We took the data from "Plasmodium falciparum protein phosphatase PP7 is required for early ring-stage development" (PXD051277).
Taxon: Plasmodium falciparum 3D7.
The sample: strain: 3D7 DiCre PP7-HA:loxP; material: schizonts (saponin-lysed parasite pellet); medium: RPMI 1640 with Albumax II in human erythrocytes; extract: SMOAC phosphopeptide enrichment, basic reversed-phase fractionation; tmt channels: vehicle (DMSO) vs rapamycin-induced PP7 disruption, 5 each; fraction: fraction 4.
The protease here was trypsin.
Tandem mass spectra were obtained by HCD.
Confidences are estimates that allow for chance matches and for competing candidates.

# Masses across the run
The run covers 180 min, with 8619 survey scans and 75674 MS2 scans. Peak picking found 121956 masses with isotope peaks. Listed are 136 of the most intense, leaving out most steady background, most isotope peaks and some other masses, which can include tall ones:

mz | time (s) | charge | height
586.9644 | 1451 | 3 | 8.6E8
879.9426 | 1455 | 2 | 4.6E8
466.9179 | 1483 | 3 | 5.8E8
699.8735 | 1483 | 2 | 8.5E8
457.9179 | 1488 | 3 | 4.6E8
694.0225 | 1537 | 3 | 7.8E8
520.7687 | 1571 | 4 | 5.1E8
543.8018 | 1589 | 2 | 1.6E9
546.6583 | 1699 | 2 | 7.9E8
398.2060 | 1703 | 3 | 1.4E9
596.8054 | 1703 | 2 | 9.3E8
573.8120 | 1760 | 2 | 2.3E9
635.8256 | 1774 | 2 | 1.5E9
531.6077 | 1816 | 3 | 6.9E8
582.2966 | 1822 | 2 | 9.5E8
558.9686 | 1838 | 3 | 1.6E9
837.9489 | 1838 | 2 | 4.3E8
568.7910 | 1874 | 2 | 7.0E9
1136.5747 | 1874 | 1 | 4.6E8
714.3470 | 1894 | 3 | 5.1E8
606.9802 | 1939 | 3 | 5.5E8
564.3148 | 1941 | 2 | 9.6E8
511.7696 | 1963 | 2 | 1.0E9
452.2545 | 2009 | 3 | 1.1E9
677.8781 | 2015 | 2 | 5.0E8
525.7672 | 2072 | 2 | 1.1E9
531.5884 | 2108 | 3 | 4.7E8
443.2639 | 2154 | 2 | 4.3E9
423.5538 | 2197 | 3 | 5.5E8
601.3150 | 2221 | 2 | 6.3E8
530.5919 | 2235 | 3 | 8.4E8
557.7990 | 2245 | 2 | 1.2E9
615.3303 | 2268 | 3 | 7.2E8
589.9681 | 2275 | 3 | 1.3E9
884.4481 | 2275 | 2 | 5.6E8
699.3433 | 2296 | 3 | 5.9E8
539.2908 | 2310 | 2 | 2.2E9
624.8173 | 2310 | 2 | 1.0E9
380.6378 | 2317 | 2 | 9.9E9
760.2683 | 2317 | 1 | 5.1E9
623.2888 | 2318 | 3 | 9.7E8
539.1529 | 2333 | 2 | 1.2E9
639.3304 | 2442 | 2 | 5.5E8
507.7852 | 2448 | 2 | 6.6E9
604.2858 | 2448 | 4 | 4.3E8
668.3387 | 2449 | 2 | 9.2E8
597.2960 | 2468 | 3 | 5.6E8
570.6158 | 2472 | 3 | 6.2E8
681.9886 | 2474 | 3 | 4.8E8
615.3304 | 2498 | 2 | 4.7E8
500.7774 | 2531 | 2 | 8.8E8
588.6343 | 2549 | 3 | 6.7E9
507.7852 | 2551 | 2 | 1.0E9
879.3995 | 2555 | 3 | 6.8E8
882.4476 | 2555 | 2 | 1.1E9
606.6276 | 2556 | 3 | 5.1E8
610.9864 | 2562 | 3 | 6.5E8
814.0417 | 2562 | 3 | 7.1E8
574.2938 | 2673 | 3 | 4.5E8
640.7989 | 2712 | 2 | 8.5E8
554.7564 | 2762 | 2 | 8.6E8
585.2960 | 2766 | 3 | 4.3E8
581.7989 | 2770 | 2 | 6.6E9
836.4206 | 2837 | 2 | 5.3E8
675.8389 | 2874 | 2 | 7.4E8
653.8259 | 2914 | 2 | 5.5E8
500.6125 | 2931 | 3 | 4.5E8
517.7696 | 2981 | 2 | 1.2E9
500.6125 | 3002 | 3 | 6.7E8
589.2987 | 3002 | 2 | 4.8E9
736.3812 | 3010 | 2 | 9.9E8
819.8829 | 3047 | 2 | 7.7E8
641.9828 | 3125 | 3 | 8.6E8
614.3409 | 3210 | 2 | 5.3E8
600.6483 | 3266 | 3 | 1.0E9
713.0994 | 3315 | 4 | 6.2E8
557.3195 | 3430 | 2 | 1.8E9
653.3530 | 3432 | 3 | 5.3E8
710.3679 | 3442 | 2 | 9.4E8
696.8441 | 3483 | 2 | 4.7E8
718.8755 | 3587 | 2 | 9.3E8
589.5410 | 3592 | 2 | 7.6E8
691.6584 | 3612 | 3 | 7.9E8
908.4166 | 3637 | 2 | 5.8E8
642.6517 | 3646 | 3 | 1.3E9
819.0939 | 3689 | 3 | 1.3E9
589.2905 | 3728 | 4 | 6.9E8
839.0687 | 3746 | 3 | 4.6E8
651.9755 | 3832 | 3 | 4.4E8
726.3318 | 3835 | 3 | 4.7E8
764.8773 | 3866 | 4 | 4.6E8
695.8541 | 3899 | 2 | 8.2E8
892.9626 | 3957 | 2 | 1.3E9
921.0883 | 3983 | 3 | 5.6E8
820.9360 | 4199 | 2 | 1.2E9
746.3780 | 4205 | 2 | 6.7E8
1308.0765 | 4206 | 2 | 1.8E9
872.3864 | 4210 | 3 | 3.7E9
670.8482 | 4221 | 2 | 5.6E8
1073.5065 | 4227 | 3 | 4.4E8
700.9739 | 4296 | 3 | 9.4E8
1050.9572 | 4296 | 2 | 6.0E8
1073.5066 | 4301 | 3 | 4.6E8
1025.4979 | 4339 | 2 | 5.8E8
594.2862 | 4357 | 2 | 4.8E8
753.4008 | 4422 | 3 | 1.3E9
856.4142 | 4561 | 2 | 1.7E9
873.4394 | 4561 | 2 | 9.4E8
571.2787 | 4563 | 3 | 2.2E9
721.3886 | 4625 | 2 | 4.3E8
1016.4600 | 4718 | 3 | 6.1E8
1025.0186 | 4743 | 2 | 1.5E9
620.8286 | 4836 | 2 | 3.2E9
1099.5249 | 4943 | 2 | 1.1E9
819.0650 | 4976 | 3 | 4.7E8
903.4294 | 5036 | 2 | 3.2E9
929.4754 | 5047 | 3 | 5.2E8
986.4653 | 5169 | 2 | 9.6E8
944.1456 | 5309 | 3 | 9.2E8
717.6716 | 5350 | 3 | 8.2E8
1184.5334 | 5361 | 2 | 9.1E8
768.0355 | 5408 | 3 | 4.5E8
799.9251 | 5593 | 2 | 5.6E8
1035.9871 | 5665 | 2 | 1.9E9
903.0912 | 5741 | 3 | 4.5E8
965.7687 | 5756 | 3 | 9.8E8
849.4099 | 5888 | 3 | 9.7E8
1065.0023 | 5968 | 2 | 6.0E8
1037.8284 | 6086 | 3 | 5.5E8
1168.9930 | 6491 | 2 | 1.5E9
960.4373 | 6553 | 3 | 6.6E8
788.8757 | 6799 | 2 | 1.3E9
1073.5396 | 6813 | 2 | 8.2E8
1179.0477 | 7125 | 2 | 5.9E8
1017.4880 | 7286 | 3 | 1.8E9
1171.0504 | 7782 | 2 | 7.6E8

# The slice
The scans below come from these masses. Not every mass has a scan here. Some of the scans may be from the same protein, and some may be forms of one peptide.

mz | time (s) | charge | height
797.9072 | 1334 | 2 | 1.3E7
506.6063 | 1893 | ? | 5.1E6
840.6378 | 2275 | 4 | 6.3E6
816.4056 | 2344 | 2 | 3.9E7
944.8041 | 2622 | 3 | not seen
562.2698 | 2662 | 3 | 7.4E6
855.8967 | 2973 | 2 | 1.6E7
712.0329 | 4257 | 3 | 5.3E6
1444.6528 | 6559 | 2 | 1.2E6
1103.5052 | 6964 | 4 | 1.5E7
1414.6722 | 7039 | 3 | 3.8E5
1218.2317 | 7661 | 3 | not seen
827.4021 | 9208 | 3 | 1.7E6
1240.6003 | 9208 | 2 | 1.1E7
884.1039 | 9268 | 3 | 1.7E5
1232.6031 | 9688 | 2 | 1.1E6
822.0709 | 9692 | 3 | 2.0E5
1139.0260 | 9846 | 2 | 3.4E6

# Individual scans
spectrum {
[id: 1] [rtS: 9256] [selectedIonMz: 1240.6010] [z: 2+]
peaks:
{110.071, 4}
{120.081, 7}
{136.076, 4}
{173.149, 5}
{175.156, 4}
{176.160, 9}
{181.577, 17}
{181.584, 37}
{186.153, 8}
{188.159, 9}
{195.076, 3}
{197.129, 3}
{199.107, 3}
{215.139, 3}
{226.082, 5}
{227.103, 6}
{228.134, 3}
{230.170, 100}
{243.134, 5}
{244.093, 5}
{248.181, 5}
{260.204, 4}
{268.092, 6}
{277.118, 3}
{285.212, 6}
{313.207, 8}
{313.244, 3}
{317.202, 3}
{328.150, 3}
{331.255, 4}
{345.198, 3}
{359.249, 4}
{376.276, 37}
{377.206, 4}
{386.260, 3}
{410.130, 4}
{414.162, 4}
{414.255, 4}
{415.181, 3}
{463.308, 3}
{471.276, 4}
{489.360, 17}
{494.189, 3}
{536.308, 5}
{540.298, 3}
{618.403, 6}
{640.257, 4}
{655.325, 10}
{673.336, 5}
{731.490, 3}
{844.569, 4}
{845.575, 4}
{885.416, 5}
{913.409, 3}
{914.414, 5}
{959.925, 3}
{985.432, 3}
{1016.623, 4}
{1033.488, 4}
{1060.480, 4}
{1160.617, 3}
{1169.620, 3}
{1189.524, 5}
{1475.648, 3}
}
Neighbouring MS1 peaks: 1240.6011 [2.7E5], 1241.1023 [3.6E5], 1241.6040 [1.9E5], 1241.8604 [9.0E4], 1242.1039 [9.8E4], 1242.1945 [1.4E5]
Call: (tmt)-M(ox)TGS(ph)DEEFEIGDILEIK(tmt)
Posterior probability: 0.65
Alternative assignments: (tmt)-M(ox)T(ph)GSDEEFEIGDILEIK(tmt) [0.25]
Marked peaks (best match):
- immonium F, 120.08
- intact tag, 230.17
- y1-NH3, 359.25
- y1, 376.28
- b1, 377.21
- b2-CH4SO, 414.26
- b3-CH4SO, 471.28
- y2, 489.36
- y3, 618.40
- y4, 731.49
- y5, 844.57
- y5 iso1, 845.58
- y7, 1016.62

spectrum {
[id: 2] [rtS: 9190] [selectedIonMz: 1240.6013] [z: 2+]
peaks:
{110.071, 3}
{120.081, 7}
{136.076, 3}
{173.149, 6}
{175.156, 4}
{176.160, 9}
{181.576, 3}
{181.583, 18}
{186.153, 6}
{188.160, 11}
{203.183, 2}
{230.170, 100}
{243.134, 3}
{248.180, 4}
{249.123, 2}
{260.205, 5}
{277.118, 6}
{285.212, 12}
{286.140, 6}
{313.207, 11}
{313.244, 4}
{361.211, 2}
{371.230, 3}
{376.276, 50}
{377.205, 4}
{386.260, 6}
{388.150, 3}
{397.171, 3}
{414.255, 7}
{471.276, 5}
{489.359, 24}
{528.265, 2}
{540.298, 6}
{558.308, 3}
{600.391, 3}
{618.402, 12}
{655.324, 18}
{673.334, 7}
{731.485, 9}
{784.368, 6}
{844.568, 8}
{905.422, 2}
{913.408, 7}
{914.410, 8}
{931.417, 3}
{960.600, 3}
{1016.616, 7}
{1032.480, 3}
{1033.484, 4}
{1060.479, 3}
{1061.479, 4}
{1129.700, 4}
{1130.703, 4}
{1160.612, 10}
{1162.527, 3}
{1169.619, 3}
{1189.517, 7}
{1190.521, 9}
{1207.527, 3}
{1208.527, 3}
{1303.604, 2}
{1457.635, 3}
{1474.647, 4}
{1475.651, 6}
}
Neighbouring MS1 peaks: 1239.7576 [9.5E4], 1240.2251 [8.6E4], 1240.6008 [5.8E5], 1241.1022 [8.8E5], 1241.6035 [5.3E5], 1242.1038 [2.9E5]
Call: (tmt)-M(ox)TGS(ph)DEEFEIGDILEIK(tmt)
Posterior probability: 0.75
Alternative assignments: (tmt)-M(ox)T(ph)GSDEEFEIGDILEIK(tmt) [0.20]
Marked peaks (best match):
- immonium F, 120.08
- intact tag, 230.17
- int. IGD, 286.14
- y1, 376.28
- b1, 377.21
- b2-CH4SO, 414.26
- b3-CH4SO, 471.28
- y2, 489.36
- y3-H2O, 600.39
- y3, 618.40
- y4, 731.49
- y5, 844.57
- y7, 1016.62
- y8, 1129.70
- y8 iso1, 1130.70

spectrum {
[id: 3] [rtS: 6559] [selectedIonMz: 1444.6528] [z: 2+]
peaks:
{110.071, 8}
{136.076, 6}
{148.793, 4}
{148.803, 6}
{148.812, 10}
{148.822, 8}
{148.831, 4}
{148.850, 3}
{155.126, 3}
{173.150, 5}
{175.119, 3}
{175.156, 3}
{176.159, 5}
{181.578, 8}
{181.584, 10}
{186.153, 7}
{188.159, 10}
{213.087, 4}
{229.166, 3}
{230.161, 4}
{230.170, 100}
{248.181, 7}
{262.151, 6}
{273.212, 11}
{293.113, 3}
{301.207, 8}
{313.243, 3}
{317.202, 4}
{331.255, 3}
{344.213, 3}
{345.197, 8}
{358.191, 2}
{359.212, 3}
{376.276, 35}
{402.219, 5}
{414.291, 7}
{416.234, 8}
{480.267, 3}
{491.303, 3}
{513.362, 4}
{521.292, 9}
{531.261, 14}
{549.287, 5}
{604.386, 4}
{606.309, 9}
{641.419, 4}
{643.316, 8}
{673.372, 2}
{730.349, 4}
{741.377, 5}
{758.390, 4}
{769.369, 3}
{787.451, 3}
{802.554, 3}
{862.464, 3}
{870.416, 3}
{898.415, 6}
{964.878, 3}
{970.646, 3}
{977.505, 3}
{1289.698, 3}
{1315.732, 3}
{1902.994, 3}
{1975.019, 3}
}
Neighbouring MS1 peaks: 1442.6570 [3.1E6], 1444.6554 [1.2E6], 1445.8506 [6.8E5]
Call: (tmt)-DGFGYEYSELADSM(ox)TDEEIDK(tmt)
Posterior probability: 0.99
Marked peaks:
- immonium Y, 136.08
- intact tag, 230.17
- a1, 317.20
- b1, 345.20
- y1, 376.28
- b2, 402.22
- y2, 491.30
- a3, 521.29
- b3, 549.29
- y3, 604.39
- b4, 606.31
- a5, 741.38
- b5, 769.37
- y5, 862.46
- a6, 870.42
- b6, 898.42
- y6, 977.51

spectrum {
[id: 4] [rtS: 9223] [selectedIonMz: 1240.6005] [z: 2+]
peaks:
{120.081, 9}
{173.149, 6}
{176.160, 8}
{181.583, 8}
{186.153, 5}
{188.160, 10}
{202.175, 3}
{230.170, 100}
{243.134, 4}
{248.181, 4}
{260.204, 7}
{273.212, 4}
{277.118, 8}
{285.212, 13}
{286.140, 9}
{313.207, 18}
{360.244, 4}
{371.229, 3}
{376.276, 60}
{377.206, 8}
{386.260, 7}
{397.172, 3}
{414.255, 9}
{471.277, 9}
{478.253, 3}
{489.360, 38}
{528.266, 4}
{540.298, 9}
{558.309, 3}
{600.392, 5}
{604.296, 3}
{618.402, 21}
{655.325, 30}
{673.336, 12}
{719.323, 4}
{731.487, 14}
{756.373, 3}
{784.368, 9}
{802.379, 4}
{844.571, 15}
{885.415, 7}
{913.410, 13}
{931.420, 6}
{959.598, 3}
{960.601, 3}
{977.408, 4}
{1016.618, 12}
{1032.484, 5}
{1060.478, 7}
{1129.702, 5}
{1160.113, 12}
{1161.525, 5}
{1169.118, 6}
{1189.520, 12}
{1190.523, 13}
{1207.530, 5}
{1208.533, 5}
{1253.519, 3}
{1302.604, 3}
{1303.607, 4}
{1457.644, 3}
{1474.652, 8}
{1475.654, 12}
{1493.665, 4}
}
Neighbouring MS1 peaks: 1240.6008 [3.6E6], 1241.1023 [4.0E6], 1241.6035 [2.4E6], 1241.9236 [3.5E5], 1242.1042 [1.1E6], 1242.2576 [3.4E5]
Call: (tmt)-M(ox)TGS(ph)DEEFEIGDILEIK(tmt)
Posterior probability: 0.95
Marked peaks:
- immonium F, 120.08
- intact tag, 230.17
- int. IGD, 286.14
- y1, 376.28
- b1, 377.21
- b2-CH4SO, 414.26
- b3-CH4SO, 471.28
- b2, 478.25
- y2, 489.36
- y3-H2O, 600.39
- b4-H3PO4, 604.30
- y3, 618.40
- b5-H3PO4, 719.32
- y4, 731.49
- y5, 844.57
- y6, 959.60
- y6 iso1, 960.60
- b7-H3PO4, 977.41
- y7, 1016.62
- y8, 1129.70
- b9-H3PO4, 1253.52

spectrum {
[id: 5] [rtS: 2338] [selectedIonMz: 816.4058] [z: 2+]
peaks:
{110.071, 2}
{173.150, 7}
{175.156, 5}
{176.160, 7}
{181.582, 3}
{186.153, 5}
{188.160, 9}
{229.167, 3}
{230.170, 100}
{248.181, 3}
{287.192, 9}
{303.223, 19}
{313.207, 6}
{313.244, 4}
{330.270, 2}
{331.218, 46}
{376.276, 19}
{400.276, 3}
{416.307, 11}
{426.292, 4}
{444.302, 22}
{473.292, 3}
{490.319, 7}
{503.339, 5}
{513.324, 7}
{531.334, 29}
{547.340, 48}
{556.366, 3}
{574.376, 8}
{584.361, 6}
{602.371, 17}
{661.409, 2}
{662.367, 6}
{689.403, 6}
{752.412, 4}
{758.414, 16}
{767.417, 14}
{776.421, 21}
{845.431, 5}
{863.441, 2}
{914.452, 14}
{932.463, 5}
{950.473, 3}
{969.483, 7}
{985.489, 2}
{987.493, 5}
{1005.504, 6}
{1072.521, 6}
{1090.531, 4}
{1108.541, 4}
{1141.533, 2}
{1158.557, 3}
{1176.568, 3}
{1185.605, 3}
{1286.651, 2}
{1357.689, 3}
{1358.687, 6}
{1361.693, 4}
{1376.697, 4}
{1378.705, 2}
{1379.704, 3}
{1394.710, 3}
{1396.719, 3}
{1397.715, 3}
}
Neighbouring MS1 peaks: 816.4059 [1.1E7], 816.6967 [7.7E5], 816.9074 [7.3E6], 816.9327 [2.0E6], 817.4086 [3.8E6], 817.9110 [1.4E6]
Call: (tmt)-TISASS(ph)NN(deam)GNK(tmt)
Posterior probability: 0.90
Marked peaks:
- intact tag, 230.17
- a1, 303.22
- b1, 331.22
- y1, 376.28
- a2, 416.31
- b2-H2O, 426.29
- b2, 444.30
- y2-NH3, 473.29
- y2, 490.32
- a3, 503.34
- b3-H2O, 513.32
- b3, 531.33
- y3, 547.34
- a4, 574.38
- b4-H2O, 584.36
- b4, 602.37
- a5, 661.41
- y4, 662.37
- b5, 689.40
- precursor-H3PO4²⁺, 767.42
- y6-H3PO4, 845.43
- y7-H3PO4, 932.46
- b8-H3PO4, 987.49
- y9-H3PO4, 1090.53
- b10-H3PO4, 1158.56

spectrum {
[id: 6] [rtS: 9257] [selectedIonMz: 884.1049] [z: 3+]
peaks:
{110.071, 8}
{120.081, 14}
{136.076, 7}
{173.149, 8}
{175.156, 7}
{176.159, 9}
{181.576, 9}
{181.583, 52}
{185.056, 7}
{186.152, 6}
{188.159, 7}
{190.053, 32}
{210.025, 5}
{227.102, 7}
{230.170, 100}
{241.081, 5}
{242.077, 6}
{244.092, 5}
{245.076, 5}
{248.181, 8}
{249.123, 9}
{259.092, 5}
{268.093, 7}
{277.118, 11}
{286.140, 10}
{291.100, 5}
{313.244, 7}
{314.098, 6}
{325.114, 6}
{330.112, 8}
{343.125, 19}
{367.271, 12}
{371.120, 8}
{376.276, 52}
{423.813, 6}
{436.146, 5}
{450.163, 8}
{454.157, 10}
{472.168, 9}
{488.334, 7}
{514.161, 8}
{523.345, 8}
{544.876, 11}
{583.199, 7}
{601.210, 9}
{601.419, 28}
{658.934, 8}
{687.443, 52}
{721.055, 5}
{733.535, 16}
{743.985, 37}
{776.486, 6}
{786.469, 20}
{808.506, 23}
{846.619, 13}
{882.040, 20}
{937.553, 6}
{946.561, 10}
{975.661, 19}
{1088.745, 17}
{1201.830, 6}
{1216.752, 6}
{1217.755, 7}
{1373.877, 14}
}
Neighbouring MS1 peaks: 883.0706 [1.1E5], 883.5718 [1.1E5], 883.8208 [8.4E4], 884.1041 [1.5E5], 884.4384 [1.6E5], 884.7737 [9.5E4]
Call: (ac)-M(ox)TGS(ph)DEEFEIGDILEIK(tmt)K(tmt)
Posterior probability: 0.80
Alternative assignments: (ac)-M(ox)T(ph)GSDEEFEIGDILEIK(tmt)K(tmt) [0.20]
Marked peaks (best match):
- immonium F, 120.08
- b1, 190.05
- b2-CH4SO, 227.10
- intact tag, 230.17
- int. EE-H2O, 241.08
- int. DE, 245.08
- int. EF-CO, 249.12
- int. EE, 259.09
- int. EF, 277.12
- int. IGD, 286.14
- b2, 291.10
- b3-H2O, 330.11
- y2²⁺, 367.27
- y1, 376.28
- y3²⁺, 423.81
- y4²⁺, 488.33
- y5²⁺, 544.88
- y6²⁺, 601.42
- y7²⁺, 658.93
- y8²⁺, 687.44
- y2, 733.54
- y9²⁺, 743.99
- y10²⁺, 808.51
- y3, 846.62
- y11²⁺, 882.04
- y12-H2O²⁺, 937.55
- y12²⁺, 946.56
- y4, 975.66
- y5, 1088.75
- y6, 1201.83
- y8, 1373.88

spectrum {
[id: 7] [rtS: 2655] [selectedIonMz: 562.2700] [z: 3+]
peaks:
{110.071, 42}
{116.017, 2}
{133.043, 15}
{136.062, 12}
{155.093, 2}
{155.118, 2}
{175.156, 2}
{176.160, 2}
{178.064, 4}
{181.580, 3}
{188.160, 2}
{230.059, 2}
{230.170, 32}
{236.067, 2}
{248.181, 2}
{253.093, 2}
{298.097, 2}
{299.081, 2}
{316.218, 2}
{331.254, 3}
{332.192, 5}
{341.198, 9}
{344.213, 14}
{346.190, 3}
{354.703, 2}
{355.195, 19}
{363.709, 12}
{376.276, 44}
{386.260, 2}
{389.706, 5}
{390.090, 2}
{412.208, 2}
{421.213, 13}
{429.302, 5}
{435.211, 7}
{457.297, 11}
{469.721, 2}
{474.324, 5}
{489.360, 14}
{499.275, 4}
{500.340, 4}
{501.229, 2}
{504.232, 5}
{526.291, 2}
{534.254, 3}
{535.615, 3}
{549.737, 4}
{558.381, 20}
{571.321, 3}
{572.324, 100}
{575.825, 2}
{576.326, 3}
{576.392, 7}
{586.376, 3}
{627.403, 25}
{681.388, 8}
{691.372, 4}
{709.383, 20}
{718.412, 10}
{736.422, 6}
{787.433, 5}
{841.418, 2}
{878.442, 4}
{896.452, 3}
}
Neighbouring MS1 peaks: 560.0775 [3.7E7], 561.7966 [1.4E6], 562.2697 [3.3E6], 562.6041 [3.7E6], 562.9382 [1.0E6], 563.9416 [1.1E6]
Call: (tmt)-NLDHC(cam)C(cam)S(ph)IK(tmt)
Posterior probability: 0.99
Marked peaks:
- immonium H, 110.07
- immonium C(cam), 133.04
- intact tag, 230.17
- int. DH, 253.09
- int. HC(cam), 298.10
- a1, 316.22
- b1, 344.21
- b4-H2O²⁺, 346.19
- b4²⁺, 355.20
- y1, 376.28
- a2, 429.30
- b5²⁺, 435.21
- b2, 457.30
- y2, 489.36
- b7-H3PO4²⁺, 549.74
- y3-H3PO4, 558.38
- b3, 572.32
- a4, 681.39
- b4-H2O, 691.37
- b4, 709.38
- y4-H3PO4, 718.41
- y5-H3PO4, 878.44

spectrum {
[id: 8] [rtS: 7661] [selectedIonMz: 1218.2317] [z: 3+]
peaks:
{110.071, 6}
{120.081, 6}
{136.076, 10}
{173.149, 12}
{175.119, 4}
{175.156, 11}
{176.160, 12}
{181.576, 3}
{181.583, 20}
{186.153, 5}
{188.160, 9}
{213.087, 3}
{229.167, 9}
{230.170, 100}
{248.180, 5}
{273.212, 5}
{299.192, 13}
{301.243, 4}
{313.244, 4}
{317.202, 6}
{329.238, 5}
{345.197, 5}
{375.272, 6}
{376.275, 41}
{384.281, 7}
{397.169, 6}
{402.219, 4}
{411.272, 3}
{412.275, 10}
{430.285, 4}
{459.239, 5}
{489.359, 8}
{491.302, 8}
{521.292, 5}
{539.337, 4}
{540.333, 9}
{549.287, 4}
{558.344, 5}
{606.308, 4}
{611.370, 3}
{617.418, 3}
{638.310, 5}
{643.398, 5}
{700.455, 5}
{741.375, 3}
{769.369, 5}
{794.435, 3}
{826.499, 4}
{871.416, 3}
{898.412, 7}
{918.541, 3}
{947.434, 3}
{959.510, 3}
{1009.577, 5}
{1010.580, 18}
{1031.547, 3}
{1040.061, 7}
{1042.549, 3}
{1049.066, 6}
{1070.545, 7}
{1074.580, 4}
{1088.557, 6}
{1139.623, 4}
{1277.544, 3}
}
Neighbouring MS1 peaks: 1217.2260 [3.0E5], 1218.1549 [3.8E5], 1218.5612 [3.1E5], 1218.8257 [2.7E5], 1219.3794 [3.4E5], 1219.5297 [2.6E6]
Call: (tmt)-DGFGYEYSELADS(ph)MTDEEIDK(tmt)EVDK(tmt)
Posterior probability: 0.40
Alternative assignments: (tmt)-DGFGYEYSELADSMT(ph)DEEIDK(tmt)EVDK(tmt) [0.25]; (tmt)-DGFGYEYS(ph)ELADSMTDEEIDK(tmt)EVDK(tmt) [0.10]; (tmt)-DGFGYEY(ph)SELADSMTDEEIDK(tmt)EVDK(tmt) [0.10]
Marked peaks (best match):
- immonium F, 120.08
- immonium Y, 136.08
- intact tag, 230.17
- a1, 317.20
- b1, 345.20
- y1, 376.28
- b2, 402.22
- y2, 491.30
- a3, 521.29
- b3, 549.29
- b4, 606.31
- a5, 741.38
- b5, 769.37
- b6, 898.41
- b9, 1277.54

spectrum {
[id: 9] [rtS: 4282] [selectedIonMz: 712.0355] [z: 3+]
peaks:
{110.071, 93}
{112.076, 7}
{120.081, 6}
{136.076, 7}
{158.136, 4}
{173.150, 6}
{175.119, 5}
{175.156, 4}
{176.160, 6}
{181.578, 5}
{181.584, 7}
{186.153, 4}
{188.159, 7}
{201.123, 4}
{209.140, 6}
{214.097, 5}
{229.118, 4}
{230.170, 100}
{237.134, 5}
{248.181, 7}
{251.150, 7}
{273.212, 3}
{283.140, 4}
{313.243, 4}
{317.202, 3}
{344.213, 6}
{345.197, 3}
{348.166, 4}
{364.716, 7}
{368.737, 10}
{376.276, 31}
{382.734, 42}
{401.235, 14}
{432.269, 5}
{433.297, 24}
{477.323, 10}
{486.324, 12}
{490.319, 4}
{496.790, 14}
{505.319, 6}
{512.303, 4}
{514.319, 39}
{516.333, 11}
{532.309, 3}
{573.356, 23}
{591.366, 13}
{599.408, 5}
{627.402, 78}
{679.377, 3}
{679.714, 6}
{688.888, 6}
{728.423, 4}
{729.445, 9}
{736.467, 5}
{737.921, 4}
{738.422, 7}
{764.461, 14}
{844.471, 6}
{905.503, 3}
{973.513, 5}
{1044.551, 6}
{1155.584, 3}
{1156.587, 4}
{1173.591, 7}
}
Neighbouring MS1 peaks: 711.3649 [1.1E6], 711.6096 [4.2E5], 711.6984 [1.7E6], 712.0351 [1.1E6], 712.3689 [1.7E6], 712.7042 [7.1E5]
Call: (tmt)-NGIIYRC(cam)NSC(cam)YQK(tmt)
Posterior probability: 0.65
Marked peaks:
- immonium Y, 136.08
- intact tag, 230.17
- b1, 344.21
- y1, 376.28
- b2, 401.24
- a3, 486.32
- b3, 514.32
- a4, 599.41
- b4, 627.40

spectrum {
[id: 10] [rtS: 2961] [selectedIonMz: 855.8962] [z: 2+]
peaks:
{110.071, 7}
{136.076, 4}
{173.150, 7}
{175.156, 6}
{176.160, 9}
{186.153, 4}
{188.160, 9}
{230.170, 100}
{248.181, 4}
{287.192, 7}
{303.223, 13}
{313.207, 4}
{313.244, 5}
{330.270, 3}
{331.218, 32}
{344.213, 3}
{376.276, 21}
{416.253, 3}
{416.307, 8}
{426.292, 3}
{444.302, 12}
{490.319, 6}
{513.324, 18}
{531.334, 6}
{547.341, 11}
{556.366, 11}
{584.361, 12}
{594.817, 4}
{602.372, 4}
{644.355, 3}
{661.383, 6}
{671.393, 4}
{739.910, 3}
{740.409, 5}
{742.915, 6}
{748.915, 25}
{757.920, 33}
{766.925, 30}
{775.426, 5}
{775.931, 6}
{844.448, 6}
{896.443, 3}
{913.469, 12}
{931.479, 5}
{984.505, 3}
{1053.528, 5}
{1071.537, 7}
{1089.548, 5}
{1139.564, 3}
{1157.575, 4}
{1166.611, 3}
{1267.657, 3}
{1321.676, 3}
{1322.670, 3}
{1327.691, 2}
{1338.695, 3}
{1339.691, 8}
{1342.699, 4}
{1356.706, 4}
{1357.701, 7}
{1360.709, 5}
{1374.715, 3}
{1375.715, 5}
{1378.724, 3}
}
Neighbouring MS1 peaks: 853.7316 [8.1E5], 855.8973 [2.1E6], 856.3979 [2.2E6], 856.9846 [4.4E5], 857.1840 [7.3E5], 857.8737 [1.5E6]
Compared with scan 5, this peptide measures about 78.98 Da heavier. The peaks in common include that scan's b1, b2, b3, b4, y1, y2 and y3.
Call: (tmt)-TISAS(ph)S(ph)NNGNK(tmt)
Posterior probability: 0.75
Alternative assignments: (tmt)-TIS(ph)ASS(ph)NNGNK(tmt) [0.25]
Marked peaks (best match):
- intact tag, 230.17
- a1, 303.22
- b1, 331.22
- y1, 376.28
- a2, 416.31
- b2-H2O, 426.29
- b2, 444.30
- y2, 490.32
- b3-H2O, 513.32
- b3, 531.33
- y3, 547.34
- b4-H2O, 584.36
- b4, 602.37
- y4-NH3, 644.36
- y4, 661.38
- b5-H3PO4, 671.39
- y5, 775.43
- y6-H3PO4, 844.45

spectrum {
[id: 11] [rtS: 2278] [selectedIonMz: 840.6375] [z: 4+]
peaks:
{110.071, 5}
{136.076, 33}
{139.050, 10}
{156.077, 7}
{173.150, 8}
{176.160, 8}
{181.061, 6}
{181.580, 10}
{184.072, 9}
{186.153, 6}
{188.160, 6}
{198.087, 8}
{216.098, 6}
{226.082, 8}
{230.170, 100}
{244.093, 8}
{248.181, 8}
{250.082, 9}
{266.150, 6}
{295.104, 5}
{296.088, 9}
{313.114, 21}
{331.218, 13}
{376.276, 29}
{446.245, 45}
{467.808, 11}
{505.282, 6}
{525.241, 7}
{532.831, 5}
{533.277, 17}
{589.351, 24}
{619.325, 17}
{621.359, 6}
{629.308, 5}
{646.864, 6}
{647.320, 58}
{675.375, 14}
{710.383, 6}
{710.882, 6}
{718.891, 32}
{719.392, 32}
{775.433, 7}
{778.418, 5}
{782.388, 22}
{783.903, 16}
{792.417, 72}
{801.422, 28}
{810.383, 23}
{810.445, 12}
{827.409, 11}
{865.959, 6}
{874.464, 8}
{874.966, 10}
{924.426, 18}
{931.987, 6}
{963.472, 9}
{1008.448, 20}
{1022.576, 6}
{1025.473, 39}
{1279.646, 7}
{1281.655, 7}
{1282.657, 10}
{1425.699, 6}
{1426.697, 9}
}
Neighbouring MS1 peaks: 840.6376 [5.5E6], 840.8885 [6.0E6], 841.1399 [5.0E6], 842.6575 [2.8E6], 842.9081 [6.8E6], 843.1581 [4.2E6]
Call: unidentified

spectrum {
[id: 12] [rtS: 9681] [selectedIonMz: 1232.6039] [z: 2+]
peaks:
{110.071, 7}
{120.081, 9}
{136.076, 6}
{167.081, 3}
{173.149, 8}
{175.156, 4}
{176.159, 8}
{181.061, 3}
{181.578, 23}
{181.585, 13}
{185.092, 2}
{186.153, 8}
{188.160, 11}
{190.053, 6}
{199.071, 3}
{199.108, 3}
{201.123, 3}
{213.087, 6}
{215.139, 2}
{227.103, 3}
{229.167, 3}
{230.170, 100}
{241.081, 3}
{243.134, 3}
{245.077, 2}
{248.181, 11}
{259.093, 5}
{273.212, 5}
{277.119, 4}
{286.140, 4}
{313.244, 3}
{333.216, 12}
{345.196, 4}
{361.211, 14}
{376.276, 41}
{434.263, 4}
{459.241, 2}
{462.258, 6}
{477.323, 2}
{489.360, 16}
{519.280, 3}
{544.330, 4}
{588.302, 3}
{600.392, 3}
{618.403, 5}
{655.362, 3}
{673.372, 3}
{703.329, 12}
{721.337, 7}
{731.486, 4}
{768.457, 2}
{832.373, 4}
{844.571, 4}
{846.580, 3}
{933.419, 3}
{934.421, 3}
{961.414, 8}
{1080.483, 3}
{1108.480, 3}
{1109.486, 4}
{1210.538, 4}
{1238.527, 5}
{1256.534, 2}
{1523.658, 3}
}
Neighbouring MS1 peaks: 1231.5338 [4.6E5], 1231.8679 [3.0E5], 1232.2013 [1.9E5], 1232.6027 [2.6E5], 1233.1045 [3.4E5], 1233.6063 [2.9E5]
Against scan 4, this peptide measures about 15.99 Da lighter. Shared peaks include that scan's y1, y2, y3, y4 and y5. Moved by the same mass: that scan's b1 to 361.21, b2 to 462.26.
Call: (tmt)-MTGS(ph)DEEFEIGDILEIK(tmt)
Posterior probability: 0.99
Marked peaks:
- immonium F, 120.08
- intact tag, 230.17
- int. IGD, 286.14
- a1, 333.22
- b1, 361.21
- y1, 376.28
- a2, 434.26
- b2, 462.26
- y2, 489.36
- b3, 519.28
- b4-H3PO4, 588.30
- y3-H2O, 600.39
- y3, 618.40
- b5-H3PO4, 703.33
- y4, 731.49
- b6-H3PO4, 832.37
- y5, 844.57
- b7-H3PO4, 961.41
- b8-H3PO4, 1108.48
- b8-H3PO4 iso1, 1109.49

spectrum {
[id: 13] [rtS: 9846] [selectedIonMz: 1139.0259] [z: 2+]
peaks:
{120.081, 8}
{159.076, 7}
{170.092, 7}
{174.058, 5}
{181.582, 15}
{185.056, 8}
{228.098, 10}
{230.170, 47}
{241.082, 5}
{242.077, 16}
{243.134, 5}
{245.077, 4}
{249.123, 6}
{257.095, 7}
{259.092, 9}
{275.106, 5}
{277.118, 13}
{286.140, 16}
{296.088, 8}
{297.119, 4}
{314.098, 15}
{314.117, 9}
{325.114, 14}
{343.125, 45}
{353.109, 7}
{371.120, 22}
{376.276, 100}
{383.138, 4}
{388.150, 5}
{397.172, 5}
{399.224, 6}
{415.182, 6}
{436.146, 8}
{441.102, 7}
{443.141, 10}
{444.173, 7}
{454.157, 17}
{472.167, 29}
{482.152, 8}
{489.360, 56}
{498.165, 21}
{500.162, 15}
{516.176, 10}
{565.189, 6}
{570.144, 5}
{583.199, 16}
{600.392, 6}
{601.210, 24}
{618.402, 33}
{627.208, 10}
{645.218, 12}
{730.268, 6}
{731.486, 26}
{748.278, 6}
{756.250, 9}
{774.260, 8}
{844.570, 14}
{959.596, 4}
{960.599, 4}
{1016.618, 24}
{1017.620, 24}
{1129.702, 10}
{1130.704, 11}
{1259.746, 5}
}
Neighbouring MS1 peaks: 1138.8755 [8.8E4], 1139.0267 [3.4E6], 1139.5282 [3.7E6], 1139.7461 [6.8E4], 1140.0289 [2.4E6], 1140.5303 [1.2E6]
Against scan 12, the neutral mass is about 187.16 Da lighter. Shared peaks include scan 12's y1, y2, y3, y4 and y5. Moved by the same mass: scan 12's b1 to 174.06, b2 to 275.11.
Call: (ac)-MTGS(ph)DEEFEIGDILEIK(tmt)
Posterior probability: 0.75
Alternative assignments: (ac)-MT(ph)GSDEEFEIGDILEIK(tmt) [0.20]
Marked peaks (best match):
- immonium F, 120.08
- b1, 174.06
- intact tag, 230.17
- b2-H2O, 257.10
- b2, 275.11
- int. IGD, 286.14
- b3-H2O, 314.12
- y1, 376.28
- int. IGDI, 399.22
- int. EIGD, 415.18
- int. TGS(ph)D, 441.10
- y2, 489.36
- b5-H3PO4, 516.18
- y3-H2O, 600.39
- y3, 618.40
- b6-H3PO4, 645.22
- y4, 731.49
- b7-H3PO4, 774.26
- y5, 844.57
- y6, 959.60
- y6 iso1, 960.60
- y7, 1016.62
- y7 iso1, 1017.62
- y8, 1129.70
- y8 iso1, 1130.70

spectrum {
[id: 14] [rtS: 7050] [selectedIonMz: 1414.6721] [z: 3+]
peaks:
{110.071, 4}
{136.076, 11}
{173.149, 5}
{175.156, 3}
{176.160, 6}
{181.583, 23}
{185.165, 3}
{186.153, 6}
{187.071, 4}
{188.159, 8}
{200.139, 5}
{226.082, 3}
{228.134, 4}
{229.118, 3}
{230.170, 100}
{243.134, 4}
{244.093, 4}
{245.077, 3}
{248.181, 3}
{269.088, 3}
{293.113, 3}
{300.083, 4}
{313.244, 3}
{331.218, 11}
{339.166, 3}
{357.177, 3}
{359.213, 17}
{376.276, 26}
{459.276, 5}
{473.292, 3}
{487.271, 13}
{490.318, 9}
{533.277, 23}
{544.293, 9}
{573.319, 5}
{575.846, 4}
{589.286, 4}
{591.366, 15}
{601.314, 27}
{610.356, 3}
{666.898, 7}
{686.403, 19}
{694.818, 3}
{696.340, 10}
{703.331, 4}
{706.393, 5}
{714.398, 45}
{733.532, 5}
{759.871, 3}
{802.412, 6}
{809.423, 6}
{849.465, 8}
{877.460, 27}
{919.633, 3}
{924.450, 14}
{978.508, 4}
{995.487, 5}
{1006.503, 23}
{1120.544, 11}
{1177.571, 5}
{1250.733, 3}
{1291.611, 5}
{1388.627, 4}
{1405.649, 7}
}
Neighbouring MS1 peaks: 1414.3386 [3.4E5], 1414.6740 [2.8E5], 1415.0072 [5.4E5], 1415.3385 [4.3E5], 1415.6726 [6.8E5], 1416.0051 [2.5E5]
Call: (tmt)-TSDYIDAQDS(ph)DALVEDEVTEEENISDESVK(tmt)K(tmt) picked at isotope +1
Posterior probability: 0.60
Alternative assignments: (tmt)-TSDYIDAQDSDALVEDEVT(ph)EEENISDESVK(tmt)K(tmt) picked at isotope +1 [0.25]
Marked peaks (best match):
- immonium Y, 136.08
- intact tag, 230.17
- b1, 331.22
- y1, 376.28
- b3, 533.28
- b4, 696.34
- y2, 733.53
- b5, 809.42
- y4, 919.63
- b6, 924.45
- b7, 995.49
- y7, 1250.73

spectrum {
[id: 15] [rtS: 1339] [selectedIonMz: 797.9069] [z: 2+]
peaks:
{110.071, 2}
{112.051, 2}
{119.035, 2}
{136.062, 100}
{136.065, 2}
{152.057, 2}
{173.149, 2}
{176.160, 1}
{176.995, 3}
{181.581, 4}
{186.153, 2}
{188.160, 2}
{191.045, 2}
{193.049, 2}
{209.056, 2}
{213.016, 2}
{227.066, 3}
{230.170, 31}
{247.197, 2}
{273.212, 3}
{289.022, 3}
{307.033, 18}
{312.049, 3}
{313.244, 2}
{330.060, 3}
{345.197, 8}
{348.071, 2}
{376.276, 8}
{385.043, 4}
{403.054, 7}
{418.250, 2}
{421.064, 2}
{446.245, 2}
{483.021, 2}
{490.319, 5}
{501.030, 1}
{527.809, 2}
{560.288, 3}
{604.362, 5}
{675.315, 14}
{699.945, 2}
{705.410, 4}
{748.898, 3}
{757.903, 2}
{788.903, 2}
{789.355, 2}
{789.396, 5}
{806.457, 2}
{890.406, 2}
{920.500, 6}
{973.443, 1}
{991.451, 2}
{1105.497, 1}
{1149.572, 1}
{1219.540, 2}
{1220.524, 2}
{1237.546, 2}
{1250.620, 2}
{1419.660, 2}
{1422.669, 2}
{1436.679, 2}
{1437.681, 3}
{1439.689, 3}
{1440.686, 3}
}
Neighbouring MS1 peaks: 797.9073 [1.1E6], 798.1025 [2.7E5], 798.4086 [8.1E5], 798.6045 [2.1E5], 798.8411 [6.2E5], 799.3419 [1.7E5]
Call: (tmt)-DTNDNTTNNK(tmt)
Posterior probability: 0.99
Marked peaks:
- intact tag, 230.17
- b1, 345.20
- y1, 376.28
- a2, 418.25
- b2, 446.25
- y2, 490.32
- b3, 560.29
- y3, 604.36
- b4, 675.32
- y4, 705.41
- precursor-H2O²⁺, 788.90
- b5, 789.36
- precursor-NH3²⁺, 789.40
- y5, 806.46
- b6, 890.41
- y6, 920.50
- b7-H2O, 973.44
- b7, 991.45
- b8, 1105.50
- y8, 1149.57
- b9, 1219.54
- y9, 1250.62

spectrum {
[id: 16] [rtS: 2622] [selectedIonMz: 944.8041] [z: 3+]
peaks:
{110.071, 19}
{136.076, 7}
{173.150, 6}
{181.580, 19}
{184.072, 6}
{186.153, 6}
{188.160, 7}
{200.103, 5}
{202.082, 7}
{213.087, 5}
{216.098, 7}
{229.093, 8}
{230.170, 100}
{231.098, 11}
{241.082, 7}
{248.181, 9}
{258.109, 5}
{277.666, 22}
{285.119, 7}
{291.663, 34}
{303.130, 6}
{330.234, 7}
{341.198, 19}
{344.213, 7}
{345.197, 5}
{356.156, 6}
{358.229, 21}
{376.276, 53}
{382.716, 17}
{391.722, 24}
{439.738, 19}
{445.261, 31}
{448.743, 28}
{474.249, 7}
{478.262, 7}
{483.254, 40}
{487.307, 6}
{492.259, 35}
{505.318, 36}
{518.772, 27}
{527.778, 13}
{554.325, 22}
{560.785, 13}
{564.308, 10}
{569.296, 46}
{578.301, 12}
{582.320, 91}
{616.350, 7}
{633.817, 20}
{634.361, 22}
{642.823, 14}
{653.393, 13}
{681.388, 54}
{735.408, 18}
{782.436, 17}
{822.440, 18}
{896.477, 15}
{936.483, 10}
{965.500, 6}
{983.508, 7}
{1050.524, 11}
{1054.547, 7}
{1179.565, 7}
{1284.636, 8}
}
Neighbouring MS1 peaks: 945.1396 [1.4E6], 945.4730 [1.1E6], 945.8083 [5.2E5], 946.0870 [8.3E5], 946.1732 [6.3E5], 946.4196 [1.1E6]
Call: (tmt)-QSHVTNSATEVAAQENNSTEEK(tmt)
Posterior probability: 0.99
Marked peaks:
- immonium H, 110.07
- int. NS-H2O, 184.07
- int. AQ, 200.10
- int. NS, 202.08
- int. TE-H2O, 213.09
- int. TN, 216.10
- int. NN, 229.09
- intact tag, 230.17
- int. TE, 231.10
- int. QE, 258.11
- int. TNS-H2O, 285.12
- b3²⁺, 291.66
- int. TNS, 303.13
- a1, 330.23
- b4²⁺, 341.20
- b1, 358.23
- y1, 376.28
- b5-H2O²⁺, 382.72
- b5²⁺, 391.72
- b6-H2O²⁺, 439.74
- b2, 445.26
- b6²⁺, 448.74
- b7-H2O²⁺, 483.25
- y2-H2O, 487.31
- b7²⁺, 492.26
- y2, 505.32
- b8-H2O²⁺, 518.77
- b8²⁺, 527.78
- a3, 554.33
- b3-H2O, 564.31
- b9-H2O²⁺, 569.30
- b9²⁺, 578.30
- b3, 582.32
- y3-H2O, 616.35
- b10-H2O²⁺, 633.82
- y3, 634.36
- b10²⁺, 642.82
- a4, 653.39
- b4, 681.39
- y4, 735.41
- b5, 782.44
- y5, 822.44
- b6, 896.48
- y6, 936.48
- b7-H2O, 965.50
- b7, 983.51
- y7, 1050.52
- b8, 1054.55
- y8, 1179.57
- b10, 1284.64

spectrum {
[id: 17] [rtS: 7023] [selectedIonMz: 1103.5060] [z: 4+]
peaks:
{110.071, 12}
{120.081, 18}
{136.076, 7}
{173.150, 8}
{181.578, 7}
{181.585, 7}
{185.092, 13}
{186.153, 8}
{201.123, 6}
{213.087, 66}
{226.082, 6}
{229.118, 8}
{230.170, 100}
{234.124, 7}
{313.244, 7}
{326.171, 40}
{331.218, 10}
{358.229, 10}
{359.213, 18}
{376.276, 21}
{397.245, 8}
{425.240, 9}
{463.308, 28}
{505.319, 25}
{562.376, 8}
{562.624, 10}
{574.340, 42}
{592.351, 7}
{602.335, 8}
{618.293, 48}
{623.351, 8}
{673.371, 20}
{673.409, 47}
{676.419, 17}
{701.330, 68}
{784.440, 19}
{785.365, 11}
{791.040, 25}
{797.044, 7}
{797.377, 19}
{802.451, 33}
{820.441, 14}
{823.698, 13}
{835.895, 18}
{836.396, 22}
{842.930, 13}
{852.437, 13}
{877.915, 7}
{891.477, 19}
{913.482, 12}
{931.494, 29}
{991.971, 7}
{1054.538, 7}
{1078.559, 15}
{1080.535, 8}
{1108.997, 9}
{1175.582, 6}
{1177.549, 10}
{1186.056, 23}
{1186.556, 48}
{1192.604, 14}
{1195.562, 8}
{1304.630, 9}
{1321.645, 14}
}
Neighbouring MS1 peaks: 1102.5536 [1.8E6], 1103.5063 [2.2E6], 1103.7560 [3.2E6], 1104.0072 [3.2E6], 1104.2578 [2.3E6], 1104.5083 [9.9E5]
Call: (tmt)-NENNIEYNYNNNHNTHRAPNLM(ox)Y(ph)HLNDDREK(tmt)
Posterior probability: 0.35
Alternative assignments: (tmt)-NENNIEY(ph)NYNNNHNTHRAPNLM(ox)YHLNDDREK(tmt) [0.15]; (tmt)-NENNIEYNY(ph)NNNHNTHRAPNLM(ox)YHLNDDREK(tmt) [0.05]
Marked peaks (best match):
- immonium H, 110.07
- immonium Y, 136.08
- intact tag, 230.17
- y3²⁺, 331.22
- y1, 376.28
- y2, 505.32
- b4, 701.33
- b17³⁺, 791.04
- y5, 891.48
- b17-NH3²⁺, 1177.55
- b17²⁺, 1186.06
- b17²⁺ iso1, 1186.56

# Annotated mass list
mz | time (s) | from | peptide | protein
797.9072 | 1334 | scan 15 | (tmt)-DTNDNTTNNK(tmt) | EMP1-trafficking protein (Q8IEI6)
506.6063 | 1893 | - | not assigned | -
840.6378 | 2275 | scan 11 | not assigned | -
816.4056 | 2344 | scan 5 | (tmt)-TISASS(ph)NN(deam)GNK(tmt) | MerC domain-containing protein, putative (C0H4G1)
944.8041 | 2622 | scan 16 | (tmt)-QSHVTNSATEVAAQENNSTEEK(tmt) | EMP1-trafficking protein (Q8IEI6)
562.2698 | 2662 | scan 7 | (tmt)-NLDHC(cam)C(cam)S(ph)IK(tmt) | MerC domain-containing protein, putative (C0H4G1)
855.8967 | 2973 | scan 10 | (tmt)-TISAS(ph)S(ph)NNGNK(tmt) (site uncertain) | MerC domain-containing protein, putative (C0H4G1)
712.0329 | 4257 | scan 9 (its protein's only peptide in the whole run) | (tmt)-NGIIYRC(cam)NSC(cam)YQK(tmt) (uncertain) | WD repeat-containing protein, putative (Q8I5S9), if the peptide is right (rests on one peptide)
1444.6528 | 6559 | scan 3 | (tmt)-DGFGYEYSELADSM(ox)TDEEIDK(tmt) | Plasmodium RESA N-terminal domain-containing protein (Q8IM73)
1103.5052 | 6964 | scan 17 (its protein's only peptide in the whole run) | (tmt)-NENNIEYNYNNNHNTHRAPNLM(ox)Y(ph)HLNDDREK(tmt) (only a guess) | RNA helicase, putative (C0H4K7), if the peptide is right (rests on one peptide)
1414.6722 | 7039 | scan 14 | (tmt)-TSDYIDAQDS(ph)DALVEDEVTEEENISDESVK(tmt)K(tmt) picked at isotope +1 (site uncertain) | Plasmodium RESA N-terminal domain-containing protein (Q8IM73)
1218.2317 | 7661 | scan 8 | (tmt)-DGFGYEYSELADS(ph)MTDEEIDK(tmt)EVDK(tmt) (site uncertain) | Plasmodium RESA N-terminal domain-containing protein (Q8IM73)
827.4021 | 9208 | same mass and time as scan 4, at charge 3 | (tmt)-M(ox)TGS(ph)DEEFEIGDILEIK(tmt) | Heterochromatin protein 1 (Q8I5K4)
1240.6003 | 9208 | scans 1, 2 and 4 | (tmt)-M(ox)TGS(ph)DEEFEIGDILEIK(tmt) | Heterochromatin protein 1 (Q8I5K4)
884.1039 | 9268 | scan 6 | (ac)-M(ox)TGS(ph)DEEFEIGDILEIK(tmt)K(tmt) (site uncertain) | Heterochromatin protein 1 (Q8I5K4)
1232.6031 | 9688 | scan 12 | (tmt)-MTGS(ph)DEEFEIGDILEIK(tmt) | Heterochromatin protein 1 (Q8I5K4)
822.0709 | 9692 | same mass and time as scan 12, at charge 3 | (tmt)-MTGS(ph)DEEFEIGDILEIK(tmt) | Heterochromatin protein 1 (Q8I5K4)
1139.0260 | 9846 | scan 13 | (ac)-MTGS(ph)DEEFEIGDILEIK(tmt) (site uncertain) | Heterochromatin protein 1 (Q8I5K4)

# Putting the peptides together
- Scans 1, 2, 4, 6, 12 and 13: 2 peptides of Heterochromatin protein 1 (PF3D7_1220900, Q8I5K4). These scans cover residues 1-18 of its 266 residues.
- Scans 3, 8 and 14: 3 peptides of Plasmodium RESA N-terminal domain-containing protein (PF3D7_1401600, Q8IM73). These scans cover residues 160-184 and 357-387 of its 478 residues.
- Scans 5, 7 and 10: 2 peptides of MerC domain-containing protein, putative (PF3D7_0523900, C0H4G1). These scans cover residues 137-145 and 177-187 of its 203 residues.
- Scans 15 and 16: 2 peptides of EMP1-trafficking protein (PF3D7_1302000, Q8IEI6). These scans cover residues 97-118 and 292-301 of its 312 residues.